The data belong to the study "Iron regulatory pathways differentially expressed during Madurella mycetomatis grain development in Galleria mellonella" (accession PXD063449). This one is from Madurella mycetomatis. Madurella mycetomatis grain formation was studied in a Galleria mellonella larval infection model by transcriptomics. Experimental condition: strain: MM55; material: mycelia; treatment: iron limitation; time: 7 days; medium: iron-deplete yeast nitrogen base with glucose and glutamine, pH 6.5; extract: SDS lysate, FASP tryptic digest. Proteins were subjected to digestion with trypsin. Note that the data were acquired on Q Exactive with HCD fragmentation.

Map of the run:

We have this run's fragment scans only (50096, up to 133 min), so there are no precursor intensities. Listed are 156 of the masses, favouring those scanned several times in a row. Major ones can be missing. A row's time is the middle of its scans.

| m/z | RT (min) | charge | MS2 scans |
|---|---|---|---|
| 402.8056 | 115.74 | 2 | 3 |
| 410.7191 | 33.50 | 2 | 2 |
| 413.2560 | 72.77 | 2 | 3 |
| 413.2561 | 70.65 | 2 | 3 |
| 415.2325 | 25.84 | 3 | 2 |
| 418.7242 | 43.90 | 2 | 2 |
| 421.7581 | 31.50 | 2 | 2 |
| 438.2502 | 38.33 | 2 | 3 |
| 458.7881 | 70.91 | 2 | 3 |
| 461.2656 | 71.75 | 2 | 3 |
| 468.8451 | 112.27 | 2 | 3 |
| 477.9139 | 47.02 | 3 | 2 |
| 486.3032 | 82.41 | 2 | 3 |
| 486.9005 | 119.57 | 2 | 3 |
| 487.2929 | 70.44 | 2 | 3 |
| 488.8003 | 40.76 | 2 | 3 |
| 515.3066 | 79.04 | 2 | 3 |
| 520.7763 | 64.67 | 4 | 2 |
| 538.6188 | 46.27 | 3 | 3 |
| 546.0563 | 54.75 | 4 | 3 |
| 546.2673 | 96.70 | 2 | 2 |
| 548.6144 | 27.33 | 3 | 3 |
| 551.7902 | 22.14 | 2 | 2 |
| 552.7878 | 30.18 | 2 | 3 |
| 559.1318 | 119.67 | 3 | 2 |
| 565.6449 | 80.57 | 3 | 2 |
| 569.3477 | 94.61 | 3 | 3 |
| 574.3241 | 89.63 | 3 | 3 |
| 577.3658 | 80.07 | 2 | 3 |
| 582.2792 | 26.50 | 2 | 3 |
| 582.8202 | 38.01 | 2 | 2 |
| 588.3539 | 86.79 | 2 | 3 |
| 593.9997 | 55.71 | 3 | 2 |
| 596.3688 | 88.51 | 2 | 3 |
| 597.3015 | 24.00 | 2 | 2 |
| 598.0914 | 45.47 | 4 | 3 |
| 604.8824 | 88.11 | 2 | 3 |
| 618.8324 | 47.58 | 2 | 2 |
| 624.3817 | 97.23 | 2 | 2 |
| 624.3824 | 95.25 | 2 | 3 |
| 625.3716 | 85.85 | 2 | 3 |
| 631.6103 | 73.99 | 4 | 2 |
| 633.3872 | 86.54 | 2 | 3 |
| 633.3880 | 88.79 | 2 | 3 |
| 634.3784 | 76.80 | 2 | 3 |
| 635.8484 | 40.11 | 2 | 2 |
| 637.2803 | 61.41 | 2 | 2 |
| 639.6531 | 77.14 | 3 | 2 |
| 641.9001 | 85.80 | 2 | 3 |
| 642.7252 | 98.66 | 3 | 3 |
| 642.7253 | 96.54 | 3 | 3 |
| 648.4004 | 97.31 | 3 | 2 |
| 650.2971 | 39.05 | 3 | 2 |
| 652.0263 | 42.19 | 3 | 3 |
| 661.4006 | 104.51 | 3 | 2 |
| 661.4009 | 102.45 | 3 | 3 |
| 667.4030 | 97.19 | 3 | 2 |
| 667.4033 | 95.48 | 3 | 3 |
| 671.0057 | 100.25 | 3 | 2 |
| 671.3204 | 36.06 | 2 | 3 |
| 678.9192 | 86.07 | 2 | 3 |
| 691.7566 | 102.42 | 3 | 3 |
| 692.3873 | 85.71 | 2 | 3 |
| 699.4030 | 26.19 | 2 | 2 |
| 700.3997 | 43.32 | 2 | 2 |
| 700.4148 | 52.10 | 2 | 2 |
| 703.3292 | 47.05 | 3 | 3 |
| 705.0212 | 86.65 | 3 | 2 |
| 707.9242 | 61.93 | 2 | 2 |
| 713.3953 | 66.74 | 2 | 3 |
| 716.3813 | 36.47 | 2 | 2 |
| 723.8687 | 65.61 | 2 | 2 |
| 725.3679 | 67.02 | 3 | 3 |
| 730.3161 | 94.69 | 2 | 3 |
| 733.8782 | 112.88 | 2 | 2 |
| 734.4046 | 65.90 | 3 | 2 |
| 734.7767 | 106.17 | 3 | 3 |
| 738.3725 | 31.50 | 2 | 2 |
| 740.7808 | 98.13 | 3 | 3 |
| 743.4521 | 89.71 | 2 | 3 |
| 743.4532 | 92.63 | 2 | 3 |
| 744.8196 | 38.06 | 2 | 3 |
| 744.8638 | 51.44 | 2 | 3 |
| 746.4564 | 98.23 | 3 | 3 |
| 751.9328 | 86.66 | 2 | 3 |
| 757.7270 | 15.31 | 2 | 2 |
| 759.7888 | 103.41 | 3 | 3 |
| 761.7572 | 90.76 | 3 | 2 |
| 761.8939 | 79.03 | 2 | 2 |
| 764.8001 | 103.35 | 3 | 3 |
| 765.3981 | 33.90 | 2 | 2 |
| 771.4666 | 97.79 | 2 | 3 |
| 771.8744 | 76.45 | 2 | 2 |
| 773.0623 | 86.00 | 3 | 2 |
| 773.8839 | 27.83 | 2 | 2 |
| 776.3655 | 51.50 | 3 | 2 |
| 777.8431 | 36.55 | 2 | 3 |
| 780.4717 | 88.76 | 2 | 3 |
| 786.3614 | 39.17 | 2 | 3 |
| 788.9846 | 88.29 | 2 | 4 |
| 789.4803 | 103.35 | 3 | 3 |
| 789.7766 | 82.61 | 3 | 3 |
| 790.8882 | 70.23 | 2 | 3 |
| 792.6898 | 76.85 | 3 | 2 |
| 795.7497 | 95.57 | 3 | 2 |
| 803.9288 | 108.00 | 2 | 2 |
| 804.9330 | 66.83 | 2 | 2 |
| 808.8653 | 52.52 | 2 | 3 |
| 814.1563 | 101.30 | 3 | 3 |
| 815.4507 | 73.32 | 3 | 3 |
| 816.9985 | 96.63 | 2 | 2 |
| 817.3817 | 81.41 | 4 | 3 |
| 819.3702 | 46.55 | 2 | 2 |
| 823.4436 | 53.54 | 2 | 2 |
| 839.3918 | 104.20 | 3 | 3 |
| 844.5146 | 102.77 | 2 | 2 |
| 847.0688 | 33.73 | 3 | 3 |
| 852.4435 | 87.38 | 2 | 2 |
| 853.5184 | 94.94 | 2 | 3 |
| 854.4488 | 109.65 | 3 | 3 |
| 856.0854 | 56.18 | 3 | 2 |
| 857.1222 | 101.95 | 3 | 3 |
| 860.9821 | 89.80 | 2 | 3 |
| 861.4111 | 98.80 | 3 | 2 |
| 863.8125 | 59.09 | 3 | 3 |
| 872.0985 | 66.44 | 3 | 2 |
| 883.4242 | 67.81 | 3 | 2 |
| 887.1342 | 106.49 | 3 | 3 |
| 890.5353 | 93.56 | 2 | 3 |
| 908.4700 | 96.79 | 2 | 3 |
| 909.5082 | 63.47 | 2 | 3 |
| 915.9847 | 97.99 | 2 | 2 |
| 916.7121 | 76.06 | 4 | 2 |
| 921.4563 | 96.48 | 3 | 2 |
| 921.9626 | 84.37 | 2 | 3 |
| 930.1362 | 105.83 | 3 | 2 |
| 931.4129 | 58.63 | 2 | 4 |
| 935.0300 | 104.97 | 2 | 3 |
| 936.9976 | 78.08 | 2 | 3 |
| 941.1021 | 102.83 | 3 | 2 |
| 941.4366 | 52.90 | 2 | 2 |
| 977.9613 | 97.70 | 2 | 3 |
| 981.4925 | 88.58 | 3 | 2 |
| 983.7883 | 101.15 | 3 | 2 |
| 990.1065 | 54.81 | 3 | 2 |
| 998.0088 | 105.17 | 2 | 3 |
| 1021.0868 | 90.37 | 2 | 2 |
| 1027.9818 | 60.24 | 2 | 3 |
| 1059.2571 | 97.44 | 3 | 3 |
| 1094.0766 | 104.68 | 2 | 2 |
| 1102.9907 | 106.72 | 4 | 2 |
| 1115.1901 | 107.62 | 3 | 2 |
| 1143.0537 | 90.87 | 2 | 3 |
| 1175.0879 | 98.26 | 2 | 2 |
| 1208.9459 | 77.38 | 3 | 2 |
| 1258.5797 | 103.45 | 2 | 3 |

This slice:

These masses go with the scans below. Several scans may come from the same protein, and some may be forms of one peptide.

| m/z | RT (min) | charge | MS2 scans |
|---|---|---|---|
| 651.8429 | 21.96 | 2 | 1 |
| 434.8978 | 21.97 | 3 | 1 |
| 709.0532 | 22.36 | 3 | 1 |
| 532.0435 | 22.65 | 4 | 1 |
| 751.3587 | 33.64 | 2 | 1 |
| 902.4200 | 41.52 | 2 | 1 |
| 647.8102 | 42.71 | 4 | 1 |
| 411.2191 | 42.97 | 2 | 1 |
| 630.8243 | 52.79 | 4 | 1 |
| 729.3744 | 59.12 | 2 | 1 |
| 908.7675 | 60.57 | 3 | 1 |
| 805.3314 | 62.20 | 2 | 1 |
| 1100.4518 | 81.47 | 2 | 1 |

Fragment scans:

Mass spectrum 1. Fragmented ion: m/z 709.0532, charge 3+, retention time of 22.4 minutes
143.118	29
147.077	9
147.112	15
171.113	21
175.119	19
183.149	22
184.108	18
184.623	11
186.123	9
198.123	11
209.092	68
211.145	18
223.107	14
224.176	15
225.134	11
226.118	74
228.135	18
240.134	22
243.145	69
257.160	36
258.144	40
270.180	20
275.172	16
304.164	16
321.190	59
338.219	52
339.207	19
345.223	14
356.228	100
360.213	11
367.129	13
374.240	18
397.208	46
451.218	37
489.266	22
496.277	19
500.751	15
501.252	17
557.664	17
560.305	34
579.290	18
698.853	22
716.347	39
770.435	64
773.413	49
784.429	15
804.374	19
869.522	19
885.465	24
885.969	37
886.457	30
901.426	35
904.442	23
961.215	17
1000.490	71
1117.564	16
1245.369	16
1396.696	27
Ranked matches:
1. NKLPPAAGGQHGQVPIADVQK | probable, 90%
Fragment assignments: 147.11 is y1 +K, 275.17 is y2 +Q, 374.24 is y3 +V, 489.27 is y4 +D, 560.31 is y5 +A, 770.44 is y7 +PI, 869.52 is y8 +V, 885.47 is y18²⁺, 243.15 is b2 +NK, 356.23 is b3 +L, 257.16 is y2-H2O, 258.14 is y2-NH3, 225.13 is b2-H2O, 226.12 is b2-NH3, 338.22 is b3-H2O, 339.21 is b3-NH3, 240.13 is internal PAA, 397.21 is internal PIAD, 496.28 is internal PIADV, 885.97 is y18²⁺ 13C

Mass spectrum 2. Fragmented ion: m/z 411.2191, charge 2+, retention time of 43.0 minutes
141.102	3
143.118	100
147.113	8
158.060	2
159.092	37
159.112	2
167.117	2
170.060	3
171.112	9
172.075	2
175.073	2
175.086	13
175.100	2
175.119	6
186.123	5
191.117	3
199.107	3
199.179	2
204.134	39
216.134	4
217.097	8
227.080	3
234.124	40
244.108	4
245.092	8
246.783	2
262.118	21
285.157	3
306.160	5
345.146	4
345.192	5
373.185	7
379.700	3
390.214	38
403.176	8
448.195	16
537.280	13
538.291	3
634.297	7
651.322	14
Ranked matches:
1. GINFWGK | confident, 99%
Fragment assignments: 147.11 is y1 +K, 204.13 is y2 +G, 390.21 is y3 +W, 537.28 is y4 +F, 651.32 is y5 +N, 171.11 is b2 +GI, 285.16 is b3 +N, 186.12 is y2-H2O, 373.19 is y3-NH3, 634.30 is y5-NH3, 143.12 is a2, 234.12 is internal NF-CO, 244.11 is internal WG, 262.12 is internal NF, 448.20 is internal NFW, 159.09 is Imm-W

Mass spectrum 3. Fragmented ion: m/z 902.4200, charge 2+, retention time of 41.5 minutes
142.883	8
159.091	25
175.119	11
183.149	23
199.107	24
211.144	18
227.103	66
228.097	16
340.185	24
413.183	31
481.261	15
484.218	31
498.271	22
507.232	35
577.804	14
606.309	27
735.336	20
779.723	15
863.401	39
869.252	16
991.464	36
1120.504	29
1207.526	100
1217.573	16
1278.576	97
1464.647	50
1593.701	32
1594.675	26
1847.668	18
Ranked matches:
1. LPEWASEQQEVTC[+57.0215]AR | confident, 99%
Fragment assignments: 175.12 is y1 +R, 507.23 is y4 +TC[+57.0215]A, 735.34 is y6 +EV, 863.40 is y7 +Q, 991.46 is y8 +Q, 1120.50 is y9 +E, 1207.53 is y10 +S, 1278.58 is y11 +A, 1464.65 is y12 +W, 1593.70 is y13 +E, 211.14 is b2 +LP, 340.19 is b3 +E, 183.15 is a2, 199.11 is internal PE-CO, 227.10 is internal PE, 413.18 is internal PEW, 484.22 is internal PEWA, 159.09 is Imm-W

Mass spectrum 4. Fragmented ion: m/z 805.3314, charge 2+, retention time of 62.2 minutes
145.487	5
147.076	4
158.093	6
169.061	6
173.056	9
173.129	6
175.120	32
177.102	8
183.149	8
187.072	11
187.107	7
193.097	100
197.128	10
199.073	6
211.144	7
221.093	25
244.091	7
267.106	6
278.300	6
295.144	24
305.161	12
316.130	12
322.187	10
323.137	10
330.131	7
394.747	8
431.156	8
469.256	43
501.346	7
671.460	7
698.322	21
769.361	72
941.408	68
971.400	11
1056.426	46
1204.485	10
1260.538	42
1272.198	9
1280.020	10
Ranked matches:
1. GYEGFDGDANDFFR | confident, 99%
Fragment assignments: 175.12 is y1 +R, 322.19 is y2 +F, 469.26 is y3 +F, 698.32 is y5 +ND, 769.36 is y6 +A, 941.41 is y8 +GD, 1056.43 is y9 +D, 1260.54 is y11 +GF, 221.09 is b2 +GY, 158.09 is y1-NH3, 305.16 is y2-NH3, 193.10 is a2, 169.06 is internal EG-H2O, 173.06 is internal DG, 187.07 is internal EG, 244.09 is internal GDA, 295.14 is internal FF

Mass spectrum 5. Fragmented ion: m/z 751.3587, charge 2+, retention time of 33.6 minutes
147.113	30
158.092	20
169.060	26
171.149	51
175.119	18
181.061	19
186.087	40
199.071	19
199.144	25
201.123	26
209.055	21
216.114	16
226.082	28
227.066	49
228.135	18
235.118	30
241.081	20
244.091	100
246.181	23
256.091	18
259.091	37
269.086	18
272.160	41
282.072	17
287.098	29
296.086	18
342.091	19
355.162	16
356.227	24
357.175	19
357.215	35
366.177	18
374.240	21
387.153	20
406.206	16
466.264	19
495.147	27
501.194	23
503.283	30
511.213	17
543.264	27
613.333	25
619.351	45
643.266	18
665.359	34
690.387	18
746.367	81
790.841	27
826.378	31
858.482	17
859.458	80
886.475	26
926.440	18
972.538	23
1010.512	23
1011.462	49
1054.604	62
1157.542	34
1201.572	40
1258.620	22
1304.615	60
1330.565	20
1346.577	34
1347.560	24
Ranked matches:
1. DQDGNLLNEEQVK | confident, 99%
Fragment assignments: 147.11 is y1 +K, 246.18 is y2 +V, 374.24 is y3 +Q, 503.28 is y4 +E, 746.37 is y6 +NE, 859.46 is y7 +L, 972.54 is y8 +L, 1258.62 is y11 +DGN, 244.09 is b2 +DQ, 643.27 is b6, 356.23 is y3-H2O, 357.22 is y3-NH3, 226.08 is b2-H2O, 227.07 is b2-NH3, 342.09 is b3-NH3, 287.10 is internal DGN, 357.18 is internal LNE, 387.15 is internal EEQ, 501.19 is internal NEEQ

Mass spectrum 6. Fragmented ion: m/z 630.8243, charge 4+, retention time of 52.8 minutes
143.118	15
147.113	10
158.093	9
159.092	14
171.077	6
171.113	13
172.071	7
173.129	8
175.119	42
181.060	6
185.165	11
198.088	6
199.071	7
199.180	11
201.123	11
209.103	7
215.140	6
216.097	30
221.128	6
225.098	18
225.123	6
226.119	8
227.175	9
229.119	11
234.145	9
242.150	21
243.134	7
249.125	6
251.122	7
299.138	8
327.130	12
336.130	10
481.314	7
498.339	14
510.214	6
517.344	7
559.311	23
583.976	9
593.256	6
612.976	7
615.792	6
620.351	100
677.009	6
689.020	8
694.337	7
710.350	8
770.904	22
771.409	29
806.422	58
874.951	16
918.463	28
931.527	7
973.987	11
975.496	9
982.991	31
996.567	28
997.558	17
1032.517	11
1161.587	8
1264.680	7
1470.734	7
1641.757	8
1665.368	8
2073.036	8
Ranked matches:
1. TNAGLVESHAWDSRPQSWPILR | confident, 99%
Fragment assignments: 175.12 is y1 +R, 498.34 is y4 +PIL, 996.57 is y8, 620.35 is y10²⁺ +SR, 770.90 is y12²⁺ +WD, 806.42 is y13²⁺ +A, 874.95 is y14²⁺ +H, 918.46 is y15²⁺ +S, 982.99 is y16²⁺ +E, 1032.52 is y17²⁺ +V, 216.10 is b2 +TN, 158.09 is y1-NH3, 481.31 is y4-NH3, 973.99 is y16-H2O²⁺, 198.09 is b2-H2O, 199.07 is b2-NH3, 327.13 is b4-NH3, 143.12 is internal GL-CO, 171.11 is internal GL, 199.18 is internal IL-CO, 201.12 is internal VE-CO, 209.10 is internal HA, 225.10 is internal SH, 226.12 is internal PQ, 227.18 is internal IL, 229.12 is internal VE, 242.15 is internal AGL, 159.09 is Imm-W, 771.41 is y12²⁺ 13C

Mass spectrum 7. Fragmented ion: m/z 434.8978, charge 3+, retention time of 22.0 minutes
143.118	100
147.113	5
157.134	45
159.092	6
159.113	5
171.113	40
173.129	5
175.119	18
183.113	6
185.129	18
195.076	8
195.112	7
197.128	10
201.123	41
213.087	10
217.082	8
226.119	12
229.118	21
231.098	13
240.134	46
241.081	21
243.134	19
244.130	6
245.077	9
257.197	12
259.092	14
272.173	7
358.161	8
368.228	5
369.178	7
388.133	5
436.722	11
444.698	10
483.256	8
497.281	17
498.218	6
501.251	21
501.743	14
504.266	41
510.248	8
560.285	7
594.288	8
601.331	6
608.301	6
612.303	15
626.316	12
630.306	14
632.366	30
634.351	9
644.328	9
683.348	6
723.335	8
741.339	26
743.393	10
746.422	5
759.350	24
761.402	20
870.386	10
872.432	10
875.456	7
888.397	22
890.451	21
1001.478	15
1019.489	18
Ranked matches:
1. LAVEEEKKDEL | confident, 99%
Fragment assignments: 504.27 is y4, 632.37 is y5 +K, 761.40 is y6 +E, 890.45 is y7 +E, 1019.49 is y8 +E, 510.25 is y8²⁺, 185.13 is b2 +LA, 243.13 is y2-H2O, 358.16 is y3-H2O, 743.39 is y6-H2O, 872.43 is y7-H2O, 436.72 is y7-H2O²⁺, 1001.48 is y8-H2O, 157.13 is a2, 388.13 is internal EEE

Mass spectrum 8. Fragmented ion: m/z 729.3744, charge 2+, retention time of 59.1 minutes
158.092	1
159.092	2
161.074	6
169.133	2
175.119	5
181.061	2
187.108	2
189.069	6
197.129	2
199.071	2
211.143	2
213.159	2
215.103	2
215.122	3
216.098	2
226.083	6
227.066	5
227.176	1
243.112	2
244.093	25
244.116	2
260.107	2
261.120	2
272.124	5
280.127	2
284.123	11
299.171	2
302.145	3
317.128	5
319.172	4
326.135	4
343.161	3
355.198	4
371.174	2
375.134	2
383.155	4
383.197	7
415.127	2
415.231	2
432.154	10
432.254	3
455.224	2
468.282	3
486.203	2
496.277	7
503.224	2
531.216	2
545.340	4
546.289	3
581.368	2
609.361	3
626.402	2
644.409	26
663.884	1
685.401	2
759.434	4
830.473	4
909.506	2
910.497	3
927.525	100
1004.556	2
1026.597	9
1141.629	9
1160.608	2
Ranked matches:
1. GMQDVPADVLLGSR | confident, 99%
Fragment assignments: 175.12 is y1 +R, 319.17 is y3 +GS, 432.25 is y4 +L, 545.34 is y5 +L, 644.41 is y6 +V, 759.43 is y7 +D, 830.47 is y8 +A, 927.53 is y9 +P, 1026.60 is y10 +V, 1141.63 is y11 +D, 189.07 is b2 +GM, 317.13 is b3 +Q, 432.15 is b4 +D, 158.09 is y1-NH3, 302.15 is y3-NH3, 415.23 is y4-NH3, 626.40 is y6-H2O, 909.51 is y9-H2O, 910.50 is y9-NH3, 415.13 is b4-NH3, 161.07 is a2, 169.13 is internal VP-CO, 187.11 is internal DV-CO, 197.13 is internal VP, 213.16 is internal VL, 215.10 is internal DV, 216.10 is internal QD-CO, 227.18 is internal LL, 244.09 is internal QD, 260.11 is internal MQ, 284.12 is internal PAD, 343.16 is internal QDV, 375.13 is internal MQD, 496.28 is internal PADVL, 609.36 is internal PADVLL

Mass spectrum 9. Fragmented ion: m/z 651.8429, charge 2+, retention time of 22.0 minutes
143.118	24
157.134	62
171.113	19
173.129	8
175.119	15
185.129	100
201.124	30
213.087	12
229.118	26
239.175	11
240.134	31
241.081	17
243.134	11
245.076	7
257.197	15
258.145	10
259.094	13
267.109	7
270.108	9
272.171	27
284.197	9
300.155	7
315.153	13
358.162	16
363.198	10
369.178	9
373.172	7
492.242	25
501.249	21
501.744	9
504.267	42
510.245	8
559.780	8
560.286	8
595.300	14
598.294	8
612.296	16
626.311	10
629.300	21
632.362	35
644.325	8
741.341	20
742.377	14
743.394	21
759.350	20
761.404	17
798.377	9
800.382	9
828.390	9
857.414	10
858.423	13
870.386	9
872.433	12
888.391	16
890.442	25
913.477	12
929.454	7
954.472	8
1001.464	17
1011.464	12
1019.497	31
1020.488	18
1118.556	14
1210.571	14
The same neutral mass as scan 7, at another charge and at about the same time. Shared peaks include scan 7's b2, y4, y5, y6, y7, y8 and y8²⁺.
Ranked matches:
1. LAVEEEKKDEL | confident, 99%
Fragment assignments: 504.27 is y4, 632.36 is y5 +K, 761.40 is y6 +E, 890.44 is y7 +E, 1019.50 is y8 +E, 510.25 is y8²⁺, 1118.56 is y9 +V, 559.78 is y9²⁺, 595.30 is y10²⁺ +A, 185.13 is b2 +LA, 284.20 is b3 +V, 243.13 is y2-H2O, 358.16 is y3-H2O, 743.39 is y6-H2O, 872.43 is y7-H2O, 501.25 is y8-H2O²⁺, 157.13 is a2, 143.12 is internal AV-CO, 171.11 is internal AV, 201.12 is internal VE-CO, 229.12 is internal VE, 240.13 is internal EK-H2O, 241.08 is internal EE-H2O, 245.08 is internal DE, 257.20 is internal KK, 258.15 is internal EK, 259.09 is internal EE, 300.16 is internal AVE, 373.17 is internal KDE, 560.29 is y9²⁺ 13C

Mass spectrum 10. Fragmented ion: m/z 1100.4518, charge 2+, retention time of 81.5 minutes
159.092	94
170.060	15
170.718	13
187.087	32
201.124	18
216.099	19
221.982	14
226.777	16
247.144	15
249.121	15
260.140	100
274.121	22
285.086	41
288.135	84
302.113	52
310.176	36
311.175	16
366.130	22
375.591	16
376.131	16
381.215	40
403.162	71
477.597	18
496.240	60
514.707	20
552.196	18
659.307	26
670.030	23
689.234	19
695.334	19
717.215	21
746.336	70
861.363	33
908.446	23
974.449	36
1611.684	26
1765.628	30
Ranked matches:
1. TWDWDC[+57.0215]NTFLDSYDAYK | confident, 99%
Fragment assignments: 310.18 is y2 +YK, 381.22 is y3 +A, 496.24 is y4 +D, 659.31 is y5 +Y, 746.34 is y6 +S, 861.36 is y7 +D, 974.45 is y8 +L, 288.14 is b2 +TW, 403.16 is b3 +D, 260.14 is a2, 216.10 is internal NT, 274.12 is internal WD-CO, 302.11 is internal WD, 366.13 is internal DSY, 376.13 is internal C[+57.0215]NT, 159.09 is Imm-W

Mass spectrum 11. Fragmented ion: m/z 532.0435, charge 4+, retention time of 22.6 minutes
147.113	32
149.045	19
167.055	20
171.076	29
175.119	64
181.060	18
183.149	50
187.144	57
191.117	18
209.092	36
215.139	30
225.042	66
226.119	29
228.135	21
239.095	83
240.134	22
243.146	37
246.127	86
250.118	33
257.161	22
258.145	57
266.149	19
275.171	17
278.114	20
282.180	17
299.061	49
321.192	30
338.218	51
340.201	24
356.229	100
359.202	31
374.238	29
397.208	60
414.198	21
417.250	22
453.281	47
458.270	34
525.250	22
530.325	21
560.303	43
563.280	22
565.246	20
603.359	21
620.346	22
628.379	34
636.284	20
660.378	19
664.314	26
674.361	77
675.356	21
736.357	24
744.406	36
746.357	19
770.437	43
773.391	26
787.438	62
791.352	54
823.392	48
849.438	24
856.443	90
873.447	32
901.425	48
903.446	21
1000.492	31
The same neutral mass as scan 1, at another charge and at about the same time. Shared peaks include scan 1's b2, b3, y1, y2, y3, y5 and y7.
Ranked matches:
1. NKLPPAAGGQHGQVPIADVQK | probable, 90%
Fragment assignments: 147.11 is y1 +K, 275.17 is y2 +Q, 374.24 is y3 +V, 560.30 is y5 +AD, 770.44 is y7 +PI, 243.15 is b2 +NK, 356.23 is b3 +L, 453.28 is b4 +P, 257.16 is y2-H2O, 258.15 is y2-NH3, 226.12 is b2-NH3, 338.22 is b3-H2O, 603.36 is b6-H2O, 240.13 is internal PAA, 266.15 is internal PPA, 282.18 is internal PIA, 397.21 is internal PIAD, 414.20 is internal ADVQ

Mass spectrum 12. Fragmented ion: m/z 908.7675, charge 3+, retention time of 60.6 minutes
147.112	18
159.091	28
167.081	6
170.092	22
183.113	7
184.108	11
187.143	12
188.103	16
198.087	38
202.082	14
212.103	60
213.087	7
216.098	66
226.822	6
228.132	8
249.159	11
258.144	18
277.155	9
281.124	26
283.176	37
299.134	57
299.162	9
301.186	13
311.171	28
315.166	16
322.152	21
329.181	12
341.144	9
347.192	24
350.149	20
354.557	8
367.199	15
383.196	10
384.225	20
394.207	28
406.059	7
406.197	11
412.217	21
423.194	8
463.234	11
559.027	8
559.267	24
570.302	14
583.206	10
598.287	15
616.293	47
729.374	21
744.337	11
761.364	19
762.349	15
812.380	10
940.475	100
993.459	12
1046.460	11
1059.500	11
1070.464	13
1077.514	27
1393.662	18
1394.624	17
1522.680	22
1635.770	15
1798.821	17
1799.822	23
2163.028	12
Ranked matches:
1. GGTLPNSLWYIESNDHPNLGPDAEK | confident, 99%
Fragment assignments: 147.11 is y1 +K, 347.19 is y3 +AE, 559.27 is y5 +PD, 616.29 is y6 +G, 729.37 is y7 +L, 940.48 is y9 +PN, 1077.51 is y10 +H, 1393.66 is y13 +SND, 1522.68 is y14 +E, 1635.77 is y15 +I, 1798.82 is y16 +Y, 216.10 is b3 +GGT, 329.18 is b4 +L, 258.14 is y2-H2O, 598.29 is y6-H2O, 198.09 is b3-H2O, 311.17 is b4-H2O, 188.10 is a3, 301.19 is a4, 184.11 is internal PN-CO, 202.08 is internal NS, 212.10 is internal PN, 213.09 is internal PD, 228.13 is internal NL, 249.16 is internal YI-CO, 277.16 is internal YI, 281.12 is internal PNS-H2O, 299.13 is internal PNS, 315.17 is internal NSL, 322.15 is internal WY-CO, 341.14 is internal GPDA, 350.15 is internal WY, 406.20 is internal YIE, 412.22 is internal LPNS, 463.23 is internal LWY, 761.36 is internal PNSLWY, 159.09 is Imm-W, 1799.82 is y16 13C

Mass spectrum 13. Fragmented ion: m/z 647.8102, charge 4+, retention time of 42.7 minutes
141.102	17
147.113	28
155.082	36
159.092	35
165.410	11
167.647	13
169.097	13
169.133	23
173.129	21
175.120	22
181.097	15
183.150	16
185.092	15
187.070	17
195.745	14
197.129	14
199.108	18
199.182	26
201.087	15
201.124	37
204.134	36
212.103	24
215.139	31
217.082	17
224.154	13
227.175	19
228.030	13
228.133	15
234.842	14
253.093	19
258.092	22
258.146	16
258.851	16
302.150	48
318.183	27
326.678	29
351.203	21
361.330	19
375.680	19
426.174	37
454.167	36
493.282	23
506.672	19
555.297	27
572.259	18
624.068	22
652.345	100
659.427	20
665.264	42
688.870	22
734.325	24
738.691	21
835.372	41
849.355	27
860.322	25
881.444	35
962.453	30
Ranked matches:
1. SNDHPNLGPDAEKVNYANPGFFGK | probable, 90%
Fragment assignments: 147.11 is y1 +K, 204.13 is y2 +G, 351.20 is y3 +F, 555.30 is y5 +GF, 652.35 is y6 +P, 326.68 is y6²⁺, 454.17 is b4, 665.26 is b6 +PN, 835.37 is b8 +LG, 426.17 is a4, 302.15 is internal PGF

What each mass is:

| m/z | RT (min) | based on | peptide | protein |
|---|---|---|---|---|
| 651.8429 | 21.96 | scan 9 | LAVEEEKKDEL | Dolichyl-phosphate-mannose--protein mannosyltransferase (A0A175W0P5) |
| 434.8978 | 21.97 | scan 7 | LAVEEEKKDEL | Dolichyl-phosphate-mannose--protein mannosyltransferase (A0A175W0P5) |
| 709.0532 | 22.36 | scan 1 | NKLPPAAGGQHGQVPIADVQK | Dolichyl-phosphate-mannose--protein mannosyltransferase (A0A175W0P5) |
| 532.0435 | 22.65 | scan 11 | NKLPPAAGGQHGQVPIADVQK | Dolichyl-phosphate-mannose--protein mannosyltransferase (A0A175W0P5) |
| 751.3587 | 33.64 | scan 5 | DQDGNLLNEEQVK | Dolichyl-phosphate-mannose--protein mannosyltransferase (A0A175W0P5) |
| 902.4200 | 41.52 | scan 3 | LPEWASEQQEVTC[+57.0215]AR | Dolichyl-phosphate-mannose--protein mannosyltransferase (A0A175W0P5) |
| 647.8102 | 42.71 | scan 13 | SNDHPNLGPDAEKVNYANPGFFGK | Dolichyl-phosphate-mannose--protein mannosyltransferase (A0A175W0P5) |
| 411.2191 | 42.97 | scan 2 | GINFWGK | Dolichyl-phosphate-mannose--protein mannosyltransferase (A0A175W0P5) |
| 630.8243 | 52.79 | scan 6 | TNAGLVESHAWDSRPQSWPILR | Dolichyl-phosphate-mannose--protein mannosyltransferase (A0A175W0P5) |
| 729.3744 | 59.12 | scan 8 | GMQDVPADVLLGSR | Dolichyl-phosphate-mannose--protein mannosyltransferase (A0A175W0P5) |
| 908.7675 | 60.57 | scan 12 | GGTLPNSLWYIESNDHPNLGPDAEK | Dolichyl-phosphate-mannose--protein mannosyltransferase (A0A175W0P5) |
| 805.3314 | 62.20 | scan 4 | GYEGFDGDANDFFR | Dolichyl-phosphate-mannose--protein mannosyltransferase (A0A175W0P5) |
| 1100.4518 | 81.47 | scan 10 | TWDWDC[+57.0215]NTFLDSYDAYK | Dolichyl-phosphate-mannose--protein mannosyltransferase (A0A175W0P5) |

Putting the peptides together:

- Scans 1, 2, 3, 4, 5, 6, 7, 8, 9, 10, 11, 12 and 13: 11 peptides of Dolichyl-phosphate-mannose--protein mannosyltransferase (MMYC01_206381, A0A175W0P5). These scans cover residues 311-324, 435-448, 490-540, 551-572, 574-580, 734-750, 770-790, 821-833 and 919-929 of its 929 residues.